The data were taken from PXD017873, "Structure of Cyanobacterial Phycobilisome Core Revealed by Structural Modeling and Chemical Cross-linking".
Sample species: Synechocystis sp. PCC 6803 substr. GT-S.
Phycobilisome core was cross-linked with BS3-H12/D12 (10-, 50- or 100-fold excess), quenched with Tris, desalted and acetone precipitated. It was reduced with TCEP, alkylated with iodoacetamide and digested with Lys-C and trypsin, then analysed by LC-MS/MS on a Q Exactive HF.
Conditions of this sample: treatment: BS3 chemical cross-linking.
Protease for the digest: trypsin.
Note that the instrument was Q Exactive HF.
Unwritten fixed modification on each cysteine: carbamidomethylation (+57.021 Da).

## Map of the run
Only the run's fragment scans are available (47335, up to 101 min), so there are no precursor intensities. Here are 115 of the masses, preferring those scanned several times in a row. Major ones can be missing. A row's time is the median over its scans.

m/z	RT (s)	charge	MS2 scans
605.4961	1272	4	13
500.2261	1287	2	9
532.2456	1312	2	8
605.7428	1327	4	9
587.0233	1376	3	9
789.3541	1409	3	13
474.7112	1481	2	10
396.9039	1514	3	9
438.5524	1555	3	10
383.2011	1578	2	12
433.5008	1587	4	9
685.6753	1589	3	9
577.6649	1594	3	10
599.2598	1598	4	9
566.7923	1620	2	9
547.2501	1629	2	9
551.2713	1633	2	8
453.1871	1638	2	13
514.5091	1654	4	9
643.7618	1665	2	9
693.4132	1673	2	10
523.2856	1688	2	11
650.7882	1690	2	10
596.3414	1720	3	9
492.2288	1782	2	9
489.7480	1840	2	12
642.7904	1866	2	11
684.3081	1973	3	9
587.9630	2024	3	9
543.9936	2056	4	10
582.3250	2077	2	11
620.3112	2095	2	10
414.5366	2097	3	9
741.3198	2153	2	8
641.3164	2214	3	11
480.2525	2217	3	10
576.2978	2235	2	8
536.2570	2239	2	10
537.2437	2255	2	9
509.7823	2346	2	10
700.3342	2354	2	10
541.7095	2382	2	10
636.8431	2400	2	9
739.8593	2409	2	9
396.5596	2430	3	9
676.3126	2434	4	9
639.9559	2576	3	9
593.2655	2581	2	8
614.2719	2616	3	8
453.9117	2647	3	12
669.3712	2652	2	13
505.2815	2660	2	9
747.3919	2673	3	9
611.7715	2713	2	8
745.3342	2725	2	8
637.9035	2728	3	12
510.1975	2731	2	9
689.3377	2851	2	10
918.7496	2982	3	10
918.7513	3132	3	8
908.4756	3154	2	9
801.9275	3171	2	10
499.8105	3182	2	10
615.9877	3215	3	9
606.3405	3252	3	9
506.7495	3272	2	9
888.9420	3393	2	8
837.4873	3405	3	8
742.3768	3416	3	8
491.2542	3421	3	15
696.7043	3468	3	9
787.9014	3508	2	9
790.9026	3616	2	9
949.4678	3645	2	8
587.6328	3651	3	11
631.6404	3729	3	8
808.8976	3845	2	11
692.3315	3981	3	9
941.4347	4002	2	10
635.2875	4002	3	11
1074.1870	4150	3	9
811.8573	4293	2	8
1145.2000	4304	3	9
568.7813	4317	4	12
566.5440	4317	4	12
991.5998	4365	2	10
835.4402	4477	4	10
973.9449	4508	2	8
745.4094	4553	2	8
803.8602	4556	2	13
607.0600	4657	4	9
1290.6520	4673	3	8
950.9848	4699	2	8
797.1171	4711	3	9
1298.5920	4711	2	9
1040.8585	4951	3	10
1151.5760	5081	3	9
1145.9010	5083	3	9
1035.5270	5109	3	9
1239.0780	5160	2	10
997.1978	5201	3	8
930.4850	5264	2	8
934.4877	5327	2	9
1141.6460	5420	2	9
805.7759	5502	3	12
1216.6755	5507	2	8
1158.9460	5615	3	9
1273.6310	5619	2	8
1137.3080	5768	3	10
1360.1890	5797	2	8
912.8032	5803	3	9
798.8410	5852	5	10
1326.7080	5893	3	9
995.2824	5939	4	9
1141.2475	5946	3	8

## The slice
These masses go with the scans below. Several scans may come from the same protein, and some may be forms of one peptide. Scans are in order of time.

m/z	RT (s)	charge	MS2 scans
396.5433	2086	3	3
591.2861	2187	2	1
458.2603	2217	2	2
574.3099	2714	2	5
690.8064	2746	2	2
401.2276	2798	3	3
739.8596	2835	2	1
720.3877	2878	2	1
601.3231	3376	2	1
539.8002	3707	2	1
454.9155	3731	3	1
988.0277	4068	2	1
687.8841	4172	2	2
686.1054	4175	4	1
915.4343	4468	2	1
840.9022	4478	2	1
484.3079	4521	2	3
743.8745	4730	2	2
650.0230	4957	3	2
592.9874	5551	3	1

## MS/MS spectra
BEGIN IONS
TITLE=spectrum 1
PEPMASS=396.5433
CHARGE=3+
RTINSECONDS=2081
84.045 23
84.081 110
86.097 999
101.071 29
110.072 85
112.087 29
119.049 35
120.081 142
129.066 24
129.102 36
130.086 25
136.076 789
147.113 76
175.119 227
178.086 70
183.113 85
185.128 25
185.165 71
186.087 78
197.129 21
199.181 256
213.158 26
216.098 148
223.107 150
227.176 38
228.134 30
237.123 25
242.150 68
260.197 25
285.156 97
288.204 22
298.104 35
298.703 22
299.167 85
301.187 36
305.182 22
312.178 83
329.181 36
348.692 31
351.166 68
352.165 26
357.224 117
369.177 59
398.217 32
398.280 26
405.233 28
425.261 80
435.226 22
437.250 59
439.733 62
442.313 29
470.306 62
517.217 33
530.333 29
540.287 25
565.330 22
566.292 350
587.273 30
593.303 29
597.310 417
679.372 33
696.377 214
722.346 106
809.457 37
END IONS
Fragment assignments:
immonium L/I	86.097
int GA-CO	101.071
immonium H	110.072
immonium R-NH3	112.087
int GA	129.066
immonium Y	136.076
y1	175.119
int AL	185.128
int LV-CO	185.165
int LV	213.158
int SGA	216.098
a2	223.107
int GAL	242.150
y2	312.178
int SGAL	329.181
y6^2	348.692
y7^2	405.233
y3	425.261
y4	540.287
y5	597.310
y6	696.377
y7	809.457
Leading candidate: YSGALVGDIHR 0.99

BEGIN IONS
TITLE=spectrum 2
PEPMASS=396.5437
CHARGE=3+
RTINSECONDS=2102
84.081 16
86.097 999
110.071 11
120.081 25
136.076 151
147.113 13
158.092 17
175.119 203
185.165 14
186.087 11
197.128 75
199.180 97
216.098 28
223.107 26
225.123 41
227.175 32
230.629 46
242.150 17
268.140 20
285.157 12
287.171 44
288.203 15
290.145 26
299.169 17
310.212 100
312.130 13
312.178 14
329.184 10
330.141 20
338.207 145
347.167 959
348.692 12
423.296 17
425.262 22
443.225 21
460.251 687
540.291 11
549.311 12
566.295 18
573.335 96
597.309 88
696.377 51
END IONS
The same precursor as scan 1 and at about the same time. The peaks in common include that scan's y1, y2, y3, y4, y5, y6 and y6^2.
Fragment assignments:
immonium L/I	86.097
immonium H	110.071
immonium Y	136.076
y1-NH3	158.092
y1	175.119
int SGA	216.098
a2	223.107
int GAL	242.150
y2	312.178
int SGAL	329.184
y6^2	348.692
y3	425.262
y4	540.291
y5	597.309
y6	696.377
Leading candidate: YSGALVGDIHR 0.99

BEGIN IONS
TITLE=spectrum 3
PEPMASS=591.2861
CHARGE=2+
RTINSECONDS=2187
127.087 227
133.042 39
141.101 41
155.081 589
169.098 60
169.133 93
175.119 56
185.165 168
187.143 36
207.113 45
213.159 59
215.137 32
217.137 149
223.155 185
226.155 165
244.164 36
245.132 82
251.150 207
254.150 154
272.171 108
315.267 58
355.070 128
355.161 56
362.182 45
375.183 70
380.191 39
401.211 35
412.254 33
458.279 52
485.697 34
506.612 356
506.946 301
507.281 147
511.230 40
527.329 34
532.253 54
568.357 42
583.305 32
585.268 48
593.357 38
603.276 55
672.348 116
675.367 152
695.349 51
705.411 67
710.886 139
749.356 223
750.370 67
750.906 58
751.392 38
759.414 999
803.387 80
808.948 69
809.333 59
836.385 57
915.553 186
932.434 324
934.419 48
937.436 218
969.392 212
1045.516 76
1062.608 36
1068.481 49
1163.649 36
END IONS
Fragment assignments:
y1	175.119
a2	217.137
b2	245.132
y7^2	375.183
y7	749.356
y8	836.385
y9	937.436
y10	1068.481
Leading candidate: IMTSPGFTGDR 0.90
Further peaks fit a co-eluting peptide: GPVPAGETFPIHRPAPK (3+, m/z 590.99): b2 155.081, y2 244.164, b3 254.150, y4 412.254, y5 568.357, y6 705.411, y8 915.553

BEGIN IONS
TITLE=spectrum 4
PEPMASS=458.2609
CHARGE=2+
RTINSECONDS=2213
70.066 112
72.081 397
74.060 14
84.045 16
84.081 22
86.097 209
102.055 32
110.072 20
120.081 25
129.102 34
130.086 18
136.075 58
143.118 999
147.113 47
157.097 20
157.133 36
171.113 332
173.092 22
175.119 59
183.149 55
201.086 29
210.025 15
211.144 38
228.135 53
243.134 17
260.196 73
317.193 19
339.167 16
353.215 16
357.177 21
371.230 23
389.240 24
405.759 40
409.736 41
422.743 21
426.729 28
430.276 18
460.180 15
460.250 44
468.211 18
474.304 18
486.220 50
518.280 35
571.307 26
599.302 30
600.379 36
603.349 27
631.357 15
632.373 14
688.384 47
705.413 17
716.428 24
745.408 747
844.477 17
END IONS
Fragment assignments:
immonium V	72.081
immonium E-H2O	84.045
immonium K-NH3	84.081
immonium L/I	86.097
immonium E	102.055
y1-H2O	129.102
y1-NH3	130.086
a2	143.118
y1	147.113
int VG	157.097
b2	171.113
b3	228.135
int LE	243.134
y2	260.196
int GGLE	357.177
y3-H2O	371.230
y3	389.240
y8^2	422.743
y4	518.280
y5	631.357
y6	688.384
y7	745.408
y8	844.477
Leading candidate: AVGGLEELK 0.99

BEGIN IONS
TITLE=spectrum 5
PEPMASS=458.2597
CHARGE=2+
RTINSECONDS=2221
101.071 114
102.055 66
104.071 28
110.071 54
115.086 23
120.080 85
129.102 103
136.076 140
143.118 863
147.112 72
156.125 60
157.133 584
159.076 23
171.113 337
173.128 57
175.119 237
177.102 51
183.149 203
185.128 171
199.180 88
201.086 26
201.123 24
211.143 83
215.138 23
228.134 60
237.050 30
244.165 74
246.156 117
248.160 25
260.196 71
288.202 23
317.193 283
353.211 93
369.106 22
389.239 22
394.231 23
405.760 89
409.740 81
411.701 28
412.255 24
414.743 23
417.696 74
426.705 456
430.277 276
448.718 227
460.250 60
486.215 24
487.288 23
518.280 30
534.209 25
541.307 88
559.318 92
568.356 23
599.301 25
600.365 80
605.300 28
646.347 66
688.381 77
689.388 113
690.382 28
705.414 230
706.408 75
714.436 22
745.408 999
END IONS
Same precursor as scan 4 and at about the same time. Recurring here: that scan's b2, b3, y1, y2, y3, y4, y6 and y7.
Fragment assignments:
immonium E	102.055
y1-H2O	129.102
a2	143.118
y1	147.112
b2	171.113
b3	228.134
y2	260.196
y3	389.239
y4	518.280
y6	688.381
y7	745.408
Leading candidate: AVGGLEELK 0.99

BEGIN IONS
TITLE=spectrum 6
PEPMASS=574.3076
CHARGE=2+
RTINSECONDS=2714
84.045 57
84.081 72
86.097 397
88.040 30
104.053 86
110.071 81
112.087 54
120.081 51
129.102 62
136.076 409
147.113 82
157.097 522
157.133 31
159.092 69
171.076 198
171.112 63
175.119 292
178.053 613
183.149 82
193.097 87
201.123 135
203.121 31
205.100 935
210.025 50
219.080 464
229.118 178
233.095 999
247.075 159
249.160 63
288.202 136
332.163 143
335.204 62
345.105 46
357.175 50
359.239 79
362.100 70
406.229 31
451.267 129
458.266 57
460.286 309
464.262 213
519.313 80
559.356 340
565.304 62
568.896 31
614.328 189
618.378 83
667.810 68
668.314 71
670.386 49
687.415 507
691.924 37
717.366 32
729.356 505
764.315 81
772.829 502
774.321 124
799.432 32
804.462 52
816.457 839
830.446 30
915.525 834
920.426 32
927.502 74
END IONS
Fragment assignments:
immonium E-H2O	84.045
immonium L/I	86.097
immonium M	104.053
immonium R-NH3	112.087
y1	175.119
int VT	201.123
a2	205.100
int VE	229.118
b2	233.095
y2	288.202
b3	332.163
y6-H2O^2	335.204
int VEQ	357.175
y3	359.239
y8^2	458.266
y4	460.286
y5	559.356
p-H2O^2	565.304
y6-NH3	670.386
y6	687.415
y7-NH3	799.432
y7	816.457
y8	915.525
Leading candidate: TMVEQVTALR 0.90

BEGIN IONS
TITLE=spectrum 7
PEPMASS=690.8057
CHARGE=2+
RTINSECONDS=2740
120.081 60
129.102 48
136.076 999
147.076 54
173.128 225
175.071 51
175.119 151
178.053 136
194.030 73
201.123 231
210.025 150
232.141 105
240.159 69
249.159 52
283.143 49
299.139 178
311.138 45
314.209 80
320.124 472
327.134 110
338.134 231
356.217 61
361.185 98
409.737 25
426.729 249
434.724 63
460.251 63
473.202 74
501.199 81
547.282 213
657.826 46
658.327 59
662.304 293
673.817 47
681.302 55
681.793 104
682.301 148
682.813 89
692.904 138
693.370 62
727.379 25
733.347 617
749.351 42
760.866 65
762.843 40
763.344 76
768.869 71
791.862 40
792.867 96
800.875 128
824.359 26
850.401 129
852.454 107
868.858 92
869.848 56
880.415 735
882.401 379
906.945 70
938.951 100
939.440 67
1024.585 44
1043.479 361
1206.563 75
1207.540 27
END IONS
Fragment assignments: nothing assigned
Leading candidate: no confident match

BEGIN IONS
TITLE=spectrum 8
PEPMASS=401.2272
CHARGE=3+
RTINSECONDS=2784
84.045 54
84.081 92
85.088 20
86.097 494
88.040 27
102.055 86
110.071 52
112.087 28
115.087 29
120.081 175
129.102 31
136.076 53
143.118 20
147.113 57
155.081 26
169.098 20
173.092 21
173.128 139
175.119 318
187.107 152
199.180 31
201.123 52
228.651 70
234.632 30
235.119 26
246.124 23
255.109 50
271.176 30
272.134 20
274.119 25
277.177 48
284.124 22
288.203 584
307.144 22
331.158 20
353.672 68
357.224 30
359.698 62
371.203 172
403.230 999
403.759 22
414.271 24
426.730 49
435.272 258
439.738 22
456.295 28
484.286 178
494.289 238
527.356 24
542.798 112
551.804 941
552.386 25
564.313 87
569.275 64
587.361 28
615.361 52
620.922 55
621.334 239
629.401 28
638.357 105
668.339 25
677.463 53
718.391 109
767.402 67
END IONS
Fragment assignments:
immonium E-H2O	84.045
immonium L/I	86.097
immonium D	88.040
immonium E	102.055
immonium R-NH3	112.087
immonium F	120.081
int PG	155.081
y1	175.119
a2	187.107
y2-NH3	271.176
int DR	272.134
int PGE	284.124
y2	288.203
y6^2	359.698
b3	371.203
y3	435.272
a4	456.295
b4	484.286
y8^2	494.289
y9-H2O^2	542.798
y9^2	551.804
y4	564.313
y5	621.334
b6	638.357
y6	718.391
b7	767.402
Leading candidate: VDRLPGEFLR 0.99

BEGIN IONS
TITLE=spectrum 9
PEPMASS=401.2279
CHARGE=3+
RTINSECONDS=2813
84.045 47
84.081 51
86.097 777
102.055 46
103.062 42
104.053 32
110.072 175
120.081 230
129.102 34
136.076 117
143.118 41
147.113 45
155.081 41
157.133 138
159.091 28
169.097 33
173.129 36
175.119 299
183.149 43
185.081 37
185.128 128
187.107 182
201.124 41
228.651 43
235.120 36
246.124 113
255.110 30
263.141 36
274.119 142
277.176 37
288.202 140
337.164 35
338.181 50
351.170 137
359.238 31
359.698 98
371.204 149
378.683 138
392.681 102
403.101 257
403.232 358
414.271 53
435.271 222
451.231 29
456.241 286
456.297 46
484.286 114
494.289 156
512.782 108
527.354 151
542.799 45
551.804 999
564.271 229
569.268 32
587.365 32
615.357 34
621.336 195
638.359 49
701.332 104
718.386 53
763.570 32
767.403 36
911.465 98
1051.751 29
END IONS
The same precursor as scan 8 and at about the same time. Recurring here: that scan's y1, y2, y3, y5, y6, y6^2, y8^2 and y9^2.
Fragment assignments:
immonium E-H2O	84.045
immonium L/I	86.097
immonium E	102.055
immonium F	120.081
int PG	155.081
y1	175.119
a2	187.107
y2	288.202
y6^2	359.698
b3	371.204
y3	435.271
b4	484.286
y8^2	494.289
y9-H2O^2	542.799
y9^2	551.804
y5	621.336
b6	638.359
y6	718.386
b7	767.403
Leading candidate: VDRLPGEFLR 0.99

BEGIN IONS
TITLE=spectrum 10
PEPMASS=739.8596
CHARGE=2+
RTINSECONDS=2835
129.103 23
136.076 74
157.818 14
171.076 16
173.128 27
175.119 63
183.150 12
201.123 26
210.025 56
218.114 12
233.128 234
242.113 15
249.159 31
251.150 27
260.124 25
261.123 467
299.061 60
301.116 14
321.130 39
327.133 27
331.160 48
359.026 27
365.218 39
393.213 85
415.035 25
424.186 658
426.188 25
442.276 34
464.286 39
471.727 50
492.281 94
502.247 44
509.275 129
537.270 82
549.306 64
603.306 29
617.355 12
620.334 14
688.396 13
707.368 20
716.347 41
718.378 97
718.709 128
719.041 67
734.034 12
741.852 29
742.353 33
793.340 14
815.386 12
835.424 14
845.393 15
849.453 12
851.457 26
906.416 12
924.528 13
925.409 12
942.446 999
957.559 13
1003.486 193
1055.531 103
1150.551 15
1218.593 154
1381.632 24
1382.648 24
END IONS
Fragment assignments:
immonium Y	136.076
y1	175.119
a2	233.128
b2	261.123
int YY	327.133
b3	424.186
y4	442.276
y8^2	471.727
a4	509.275
b4	537.270
y6	716.347
y7	845.393
y8	942.446
y9	1055.531
y10	1218.593
Leading candidate: PYYIPENCPIGR 0.99

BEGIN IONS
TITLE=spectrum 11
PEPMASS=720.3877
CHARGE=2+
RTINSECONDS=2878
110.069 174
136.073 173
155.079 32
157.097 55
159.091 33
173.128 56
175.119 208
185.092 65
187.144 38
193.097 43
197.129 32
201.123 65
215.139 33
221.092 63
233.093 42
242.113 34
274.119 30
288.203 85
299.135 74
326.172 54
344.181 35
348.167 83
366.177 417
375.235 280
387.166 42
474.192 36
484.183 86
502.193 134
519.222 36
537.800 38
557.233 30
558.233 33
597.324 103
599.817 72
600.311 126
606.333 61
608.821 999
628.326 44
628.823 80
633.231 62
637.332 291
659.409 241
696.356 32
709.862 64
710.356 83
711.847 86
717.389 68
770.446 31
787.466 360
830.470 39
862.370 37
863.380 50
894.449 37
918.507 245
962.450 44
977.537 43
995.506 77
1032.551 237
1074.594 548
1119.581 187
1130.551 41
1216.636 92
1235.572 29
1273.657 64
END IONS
Fragment assignments:
immonium H	110.069
y1	175.119
a2	201.123
b3-H2O	348.167
b3	366.177
y3	375.235
y10^2	537.800
y11-H2O^2	597.324
y11^2	606.333
y7	717.389
y8	830.470
y9	977.537
y10	1074.594
Leading candidate: DLHPFISSPAVTR 0.99

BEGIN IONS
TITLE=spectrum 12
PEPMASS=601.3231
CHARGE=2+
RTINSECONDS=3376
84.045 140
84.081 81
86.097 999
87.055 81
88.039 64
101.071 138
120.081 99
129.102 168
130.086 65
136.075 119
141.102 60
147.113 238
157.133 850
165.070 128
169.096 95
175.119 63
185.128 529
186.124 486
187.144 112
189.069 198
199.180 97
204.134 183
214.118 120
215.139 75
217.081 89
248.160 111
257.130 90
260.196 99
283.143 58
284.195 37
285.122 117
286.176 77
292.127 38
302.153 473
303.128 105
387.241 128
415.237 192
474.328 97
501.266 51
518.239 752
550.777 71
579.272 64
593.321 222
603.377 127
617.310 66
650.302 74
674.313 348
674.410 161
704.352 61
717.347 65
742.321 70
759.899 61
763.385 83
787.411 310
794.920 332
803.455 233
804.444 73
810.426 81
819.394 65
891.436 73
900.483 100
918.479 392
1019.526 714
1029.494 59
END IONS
Fragment assignments:
immonium K-NH3	84.081
immonium L/I	86.097
y1-H2O	129.102
y1-NH3	130.086
y1	147.113
y2-H2O	186.124
b2	189.069
y2	204.134
int ILG	284.195
b3	302.153
a4	387.241
b4	415.237
y5	518.239
y6	617.310
y8	787.411
Leading candidate: GMLILGVPGCGK 0.99

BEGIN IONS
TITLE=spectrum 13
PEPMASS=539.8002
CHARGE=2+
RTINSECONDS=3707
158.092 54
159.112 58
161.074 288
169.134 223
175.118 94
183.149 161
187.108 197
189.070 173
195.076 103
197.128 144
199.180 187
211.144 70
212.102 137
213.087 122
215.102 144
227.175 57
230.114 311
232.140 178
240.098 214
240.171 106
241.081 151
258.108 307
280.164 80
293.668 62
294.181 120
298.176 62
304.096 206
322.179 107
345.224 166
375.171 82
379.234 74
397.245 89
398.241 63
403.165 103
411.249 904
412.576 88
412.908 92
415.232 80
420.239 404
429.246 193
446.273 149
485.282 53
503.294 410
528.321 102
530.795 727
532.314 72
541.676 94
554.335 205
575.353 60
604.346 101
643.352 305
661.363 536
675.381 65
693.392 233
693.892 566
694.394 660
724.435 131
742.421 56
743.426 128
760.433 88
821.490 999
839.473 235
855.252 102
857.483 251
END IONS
Fragment assignments:
a2	230.114
b2-H2O	240.098
b2-NH3	241.081
b2	258.108
y2	294.181
y7^2	411.249
int PGIF	415.232
p-H2O^2	530.795
y4	554.335
int PGIFIF	675.381
y6	724.435
y7	821.490
Leading candidate: QEPGIFIFK 0.90

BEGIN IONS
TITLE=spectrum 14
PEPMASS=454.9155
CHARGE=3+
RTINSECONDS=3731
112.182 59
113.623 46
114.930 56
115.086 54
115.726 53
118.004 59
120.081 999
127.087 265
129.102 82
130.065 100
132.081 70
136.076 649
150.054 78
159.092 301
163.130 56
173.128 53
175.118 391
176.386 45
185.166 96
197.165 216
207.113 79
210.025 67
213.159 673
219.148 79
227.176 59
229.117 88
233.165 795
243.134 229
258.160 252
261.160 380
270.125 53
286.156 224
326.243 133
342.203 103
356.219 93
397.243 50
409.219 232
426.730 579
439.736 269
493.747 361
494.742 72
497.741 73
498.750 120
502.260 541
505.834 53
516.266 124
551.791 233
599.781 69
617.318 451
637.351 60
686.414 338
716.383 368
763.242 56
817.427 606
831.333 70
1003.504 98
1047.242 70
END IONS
Fragment assignments:
immonium F	120.081
immonium W	159.092
y1	175.118
a2	233.165
int VW-CO	258.160
b2	261.160
int VW	286.156
y7^2	409.219
y8-NH3^2	493.747
y8^2	502.260
y4	516.266
y9^2	551.791
y5	617.318
y6	716.383
y7	817.427
y8	1003.504
Leading candidate: LFVWTVTHGFR 0.99

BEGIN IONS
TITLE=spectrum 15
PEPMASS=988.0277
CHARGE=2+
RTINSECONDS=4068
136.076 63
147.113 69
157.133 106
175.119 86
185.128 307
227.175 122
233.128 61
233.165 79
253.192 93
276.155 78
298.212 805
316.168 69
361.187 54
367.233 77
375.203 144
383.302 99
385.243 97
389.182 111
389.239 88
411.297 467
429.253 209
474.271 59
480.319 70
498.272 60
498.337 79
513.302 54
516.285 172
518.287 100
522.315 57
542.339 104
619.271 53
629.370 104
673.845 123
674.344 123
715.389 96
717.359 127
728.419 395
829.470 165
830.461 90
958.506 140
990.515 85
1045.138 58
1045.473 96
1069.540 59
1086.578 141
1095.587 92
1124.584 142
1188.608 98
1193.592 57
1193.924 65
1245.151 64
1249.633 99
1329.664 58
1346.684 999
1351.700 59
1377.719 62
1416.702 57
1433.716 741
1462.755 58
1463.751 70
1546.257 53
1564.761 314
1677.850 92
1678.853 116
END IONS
Fragment assignments:
immonium Y	136.076
y1	147.113
a2	157.133
b2	185.128
int II	227.175
y2	276.155
b3	298.212
a4	383.302
int PYQ	389.182
y3	389.239
b4	411.297
y4	518.287
b5	542.339
int PYQET	619.271
b6	629.370
y11^2	673.845
y11^2+i	674.344
y12^2	717.359
y6	728.419
y7	829.470
y8	958.506
y9-NH3	1069.540
y10	1249.633
y11-NH3	1329.664
y11	1346.684
y12-NH3	1416.702
y12	1433.716
y13	1564.761
y14	1677.850
y14+i	1678.853
Leading candidate: AIILMSPYQETPIELEK 0.99

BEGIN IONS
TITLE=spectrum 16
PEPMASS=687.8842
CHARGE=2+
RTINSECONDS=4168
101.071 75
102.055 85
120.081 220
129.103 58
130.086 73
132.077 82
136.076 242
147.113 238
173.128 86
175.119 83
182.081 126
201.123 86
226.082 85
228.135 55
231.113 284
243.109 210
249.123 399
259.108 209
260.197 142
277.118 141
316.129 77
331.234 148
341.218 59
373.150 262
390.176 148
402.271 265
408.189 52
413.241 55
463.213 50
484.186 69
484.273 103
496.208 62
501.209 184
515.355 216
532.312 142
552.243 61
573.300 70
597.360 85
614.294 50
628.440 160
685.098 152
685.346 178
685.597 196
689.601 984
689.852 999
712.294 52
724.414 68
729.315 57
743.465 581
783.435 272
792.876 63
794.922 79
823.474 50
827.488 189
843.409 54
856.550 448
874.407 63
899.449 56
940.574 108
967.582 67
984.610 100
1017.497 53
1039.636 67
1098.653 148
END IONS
Fragment assignments:
immonium Q	101.071
a1	102.055
immonium F	120.081
y1-H2O	129.103
y1-NH3	130.086
y1	147.113
int NQ	243.109
a2	249.123
b2-H2O	259.108
y2	260.197
b2	277.118
y3	331.234
b3-H2O	373.150
int FNQ	390.176
y4	402.271
int DIIA	413.241
b4-H2O	501.209
y5	515.355
b5-H2O	614.294
y6	628.440
b6-H2O	729.315
y7	743.465
y8	856.550
y9-NH3	967.582
y9	984.610
y10	1098.653
Leading candidate: EFNQLDIIAAIK 0.99

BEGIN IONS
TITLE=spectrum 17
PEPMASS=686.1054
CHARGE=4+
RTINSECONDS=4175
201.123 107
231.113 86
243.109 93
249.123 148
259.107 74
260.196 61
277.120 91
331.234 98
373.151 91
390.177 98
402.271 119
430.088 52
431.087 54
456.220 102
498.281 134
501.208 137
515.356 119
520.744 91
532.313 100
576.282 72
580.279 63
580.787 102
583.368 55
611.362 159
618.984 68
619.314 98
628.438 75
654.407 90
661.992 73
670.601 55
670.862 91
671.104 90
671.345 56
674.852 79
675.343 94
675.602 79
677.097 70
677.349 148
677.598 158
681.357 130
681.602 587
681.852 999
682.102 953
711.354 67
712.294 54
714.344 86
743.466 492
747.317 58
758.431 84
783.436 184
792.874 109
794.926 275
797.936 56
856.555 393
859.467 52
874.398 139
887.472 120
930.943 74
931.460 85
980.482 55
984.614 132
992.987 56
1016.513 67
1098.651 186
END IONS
Compared with scan 16, this peptide measures about 1366.64 Da heavier. Shared peaks include scan 16's y3, y4, y5, y6, y7, y8, y9 and y10.
Fragment assignments:
y2	260.196
y3	331.234
int FNQ	390.177
y4	402.271
y5	515.356
y6	628.438
p-H2O^4	681.602
p-NH3^4	681.852
p-NH3^4+i	682.102
y7	743.466
y8	856.555
y9	984.614
y10	1098.651
Leading candidate: VAAMYEAFAQEREFNQLDIIAAIK 0.90

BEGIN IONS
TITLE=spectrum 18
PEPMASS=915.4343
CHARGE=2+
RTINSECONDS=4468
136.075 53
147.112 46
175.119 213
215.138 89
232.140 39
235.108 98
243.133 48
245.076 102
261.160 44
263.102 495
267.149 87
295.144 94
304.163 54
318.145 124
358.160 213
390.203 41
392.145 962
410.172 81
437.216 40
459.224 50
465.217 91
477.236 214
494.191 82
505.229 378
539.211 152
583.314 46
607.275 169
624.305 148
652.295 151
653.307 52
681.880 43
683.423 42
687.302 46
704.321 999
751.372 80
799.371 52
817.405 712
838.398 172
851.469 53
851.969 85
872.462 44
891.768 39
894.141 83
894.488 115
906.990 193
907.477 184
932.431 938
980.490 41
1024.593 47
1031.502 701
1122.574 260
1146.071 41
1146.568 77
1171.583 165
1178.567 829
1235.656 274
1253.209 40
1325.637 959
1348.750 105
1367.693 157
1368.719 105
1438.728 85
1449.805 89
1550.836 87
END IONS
Fragment assignments:
y1	175.119
int EI-CO	215.138
a2	235.108
int EI	243.133
int DE	245.076
int IF	261.160
b2	263.102
int FF-CO	267.149
int FF	295.144
y2	304.163
int DEI	358.160
int EIF	390.203
b3	392.145
a4	477.236
b4	505.229
a5	624.305
b5	652.295
y6	704.321
b6	799.371
y7	817.405
y8	932.431
y9	1031.502
y10	1178.567
y11	1325.637
y12	1438.728
Leading candidate: FDEIFFVDLPSSEER 0.99

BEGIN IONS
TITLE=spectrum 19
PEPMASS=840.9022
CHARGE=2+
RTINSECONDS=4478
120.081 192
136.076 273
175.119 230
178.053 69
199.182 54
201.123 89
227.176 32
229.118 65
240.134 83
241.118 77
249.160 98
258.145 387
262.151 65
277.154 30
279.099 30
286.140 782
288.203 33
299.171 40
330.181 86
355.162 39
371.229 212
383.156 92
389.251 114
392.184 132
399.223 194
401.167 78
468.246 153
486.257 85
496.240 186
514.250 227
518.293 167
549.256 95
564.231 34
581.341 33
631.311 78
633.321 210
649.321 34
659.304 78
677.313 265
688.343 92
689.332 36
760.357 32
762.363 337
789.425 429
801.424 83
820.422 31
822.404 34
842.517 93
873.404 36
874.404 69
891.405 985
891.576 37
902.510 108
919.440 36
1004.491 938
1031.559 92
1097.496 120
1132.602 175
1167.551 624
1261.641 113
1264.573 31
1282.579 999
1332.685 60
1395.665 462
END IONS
Fragment assignments:
immonium Y	136.076
y1	175.119
int IL-CO	199.182
int LD-CO	201.123
int IL	227.176
int LD	229.118
int YI-CO	249.160
a3	258.145
int YI	277.154
int DY	279.099
b3	286.140
y2	288.203
a4	371.229
y3	389.251
int LDY	392.184
b4	399.223
a5	486.257
b5-H2O	496.240
b5	514.250
y4	518.293
y5	633.321
a6	649.321
b6-H2O	659.304
b6	677.313
y11-H2O^2	689.332
y6	762.363
y7	891.405
b8	919.440
y8	1004.491
y9	1167.551
y10-H2O	1264.573
y10	1282.579
y11	1395.665
Leading candidate: N(deam)GILDYIEEDETIR 0.99

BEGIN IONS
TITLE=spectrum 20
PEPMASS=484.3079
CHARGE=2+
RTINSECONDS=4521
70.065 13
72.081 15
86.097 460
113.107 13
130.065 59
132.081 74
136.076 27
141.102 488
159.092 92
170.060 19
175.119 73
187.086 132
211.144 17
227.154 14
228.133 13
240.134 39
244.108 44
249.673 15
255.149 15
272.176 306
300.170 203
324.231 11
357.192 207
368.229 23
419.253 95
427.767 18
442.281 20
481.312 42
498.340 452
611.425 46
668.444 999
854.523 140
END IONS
Fragment assignments:
immonium P	70.065
immonium L/I	86.097
immonium W	159.092
y1	175.119
int LP	211.144
int WG	244.108
y4^2	249.673
a2	272.176
b2	300.170
b3	357.192
y7-NH3^2	419.253
y7^2	427.767
y4-NH3	481.312
y4	498.340
y5	611.425
y6	668.444
y7	854.523
Leading candidate: LWGLPLLR 0.99

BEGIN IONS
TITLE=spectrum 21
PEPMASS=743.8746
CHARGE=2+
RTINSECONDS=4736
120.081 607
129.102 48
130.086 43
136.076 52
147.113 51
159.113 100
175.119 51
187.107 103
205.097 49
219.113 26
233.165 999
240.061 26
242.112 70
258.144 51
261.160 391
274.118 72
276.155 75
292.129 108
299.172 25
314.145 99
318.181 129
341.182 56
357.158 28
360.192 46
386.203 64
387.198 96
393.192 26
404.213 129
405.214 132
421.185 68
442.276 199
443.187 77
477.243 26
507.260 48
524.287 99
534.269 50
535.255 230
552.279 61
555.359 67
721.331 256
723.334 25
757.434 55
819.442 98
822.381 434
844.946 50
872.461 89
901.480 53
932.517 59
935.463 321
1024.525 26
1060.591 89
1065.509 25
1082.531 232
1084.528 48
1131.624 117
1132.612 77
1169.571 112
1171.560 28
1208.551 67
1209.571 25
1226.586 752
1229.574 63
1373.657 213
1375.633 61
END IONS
Fragment assignments:
immonium F	120.081
y1-H2O	129.102
y1-NH3	130.086
y1	147.113
int FG	205.097
a2	233.165
y2-H2O	258.144
b2	261.160
int FGS-H2O	274.118
y2	276.155
int FGS	292.129
b3	318.181
y3-H2O	386.203
y3	404.213
b4	405.214
a5	524.287
b5-H2O	534.269
y4	535.255
b5	552.279
y5	721.331
y6	822.381
y7	935.463
y8	1082.531
y9	1169.571
y10-NH3	1209.571
y10	1226.586
y11	1373.657
Leading candidate: IFGSFLTWMQEK 0.99

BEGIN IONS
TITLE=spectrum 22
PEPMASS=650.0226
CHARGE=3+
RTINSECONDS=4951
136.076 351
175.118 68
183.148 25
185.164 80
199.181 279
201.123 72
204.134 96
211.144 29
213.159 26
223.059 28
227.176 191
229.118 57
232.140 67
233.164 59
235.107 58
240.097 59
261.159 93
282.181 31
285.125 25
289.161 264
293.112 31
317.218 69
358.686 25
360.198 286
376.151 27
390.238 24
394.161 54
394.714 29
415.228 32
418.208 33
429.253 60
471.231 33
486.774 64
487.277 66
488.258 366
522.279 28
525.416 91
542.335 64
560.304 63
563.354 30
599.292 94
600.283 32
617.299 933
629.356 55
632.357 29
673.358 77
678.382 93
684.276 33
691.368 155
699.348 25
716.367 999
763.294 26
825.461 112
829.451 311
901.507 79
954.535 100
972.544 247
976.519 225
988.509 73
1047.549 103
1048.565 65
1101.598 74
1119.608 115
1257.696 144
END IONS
Fragment assignments:
immonium Y	136.076
y1	175.118
int PL-CO	183.148
int LV-CO	185.164
a2	199.181
int VE-CO	201.123
int PL	211.144
int LV	213.159
b2	227.176
int VE	229.118
y2	232.140
int FL-CO	233.164
int FL	261.159
int APL	282.181
y3	289.161
int YE	293.112
y7^2	358.686
y4	360.198
int YET-H2O	376.151
b3	390.238
int YET	394.161
y8^2	415.228
y5-NH3	471.231
y5	488.258
int PLAFL	542.335
y6-H2O	599.292
y6	617.299
y12^2	629.356
b6-H2O	673.358
b6	691.368
y7-NH3	699.348
y7	716.367
y8	829.451
b8	901.507
b9-H2O	954.535
b9	972.544
y9	976.519
y10	1047.549
b10-H2O	1101.598
b10	1119.608
y12	1257.696
Leading candidate: LLYETAPLAFLVEQAGGR 0.99

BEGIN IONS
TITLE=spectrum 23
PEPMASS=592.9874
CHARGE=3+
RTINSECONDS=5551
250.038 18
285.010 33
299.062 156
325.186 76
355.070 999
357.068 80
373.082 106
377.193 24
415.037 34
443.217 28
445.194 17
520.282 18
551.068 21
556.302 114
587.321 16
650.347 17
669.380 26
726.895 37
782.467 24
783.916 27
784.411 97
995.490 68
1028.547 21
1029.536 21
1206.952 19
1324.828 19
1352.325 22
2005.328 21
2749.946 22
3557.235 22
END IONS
Fragment assignments: nothing assigned
Leading candidate: none found

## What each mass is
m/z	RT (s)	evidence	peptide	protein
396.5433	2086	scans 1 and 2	YSGALVGDIHR	fbp
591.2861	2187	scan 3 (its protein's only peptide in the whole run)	IMTSPGFTGDR	fda (rests on one peptide)
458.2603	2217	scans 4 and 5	AVGGLEELK	Uncharacterized AAA domain-containing protein ycf46 (Q55589)
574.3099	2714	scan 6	TMVEQVTALR	Uncharacterized AAA domain-containing protein ycf46 (Q55589)
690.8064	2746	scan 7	unknown	-
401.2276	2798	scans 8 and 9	VDRLPGEFLR	Uncharacterized AAA domain-containing protein ycf46 (Q55589)
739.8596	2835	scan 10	PYYIPENCPIGR	fbp
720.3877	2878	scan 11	DLHPFISSPAVTR	Uncharacterized AAA domain-containing protein ycf46 (Q55589)
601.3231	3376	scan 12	GMLILGVPGCGK	Uncharacterized AAA domain-containing protein ycf46 (Q55589)
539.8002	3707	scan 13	QEPGIFIFK	Uncharacterized AAA domain-containing protein ycf46 (Q55589)
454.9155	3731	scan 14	LFVWTVTHGFR	Uncharacterized AAA domain-containing protein ycf46 (Q55589)
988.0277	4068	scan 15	AIILMSPYQETPIELEK	Uncharacterized AAA domain-containing protein ycf46 (Q55589)
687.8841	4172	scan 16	EFNQLDIIAAIK	Uncharacterized AAA domain-containing protein ycf46 (Q55589)
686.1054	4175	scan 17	VAAMYEAFAQEREFNQLDIIAAIK	Uncharacterized AAA domain-containing protein ycf46 (Q55589)
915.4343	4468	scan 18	FDEIFFVDLPSSEER	Uncharacterized AAA domain-containing protein ycf46 (Q55589)
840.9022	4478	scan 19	N(deam)GILDYIEEDETIR	Uncharacterized AAA domain-containing protein ycf46 (Q55589)
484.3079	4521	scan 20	LWGLPLLR	Uncharacterized AAA domain-containing protein ycf46 (Q55589)
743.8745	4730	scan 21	IFGSFLTWMQEK	Uncharacterized AAA domain-containing protein ycf46 (Q55589)
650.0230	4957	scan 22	LLYETAPLAFLVEQAGGR	fbp
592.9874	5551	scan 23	unknown	-

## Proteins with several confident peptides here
- Scans 1, 2, 10 and 22: 3 peptides of Fructose-1,6-bisphosphatase class 1 (fbp, P74324). These scans cover residues 111-122, 251-261 and 284-301 of its 347 residues.
- Scans 4, 5, 6, 8, 9, 11, 12, 13, 14, 15, 16, 17, 18, 19, 20 and 21: 14 peptides of Uncharacterized AAA domain-containing protein ycf46 (slr0374, Q55589). These scans cover residues 43-53, 79-100, 115-131, 214-236, 260-271, 281-288, 348-359, 372-381, 385-399, 439-462 and 470-479 of its 501 residues.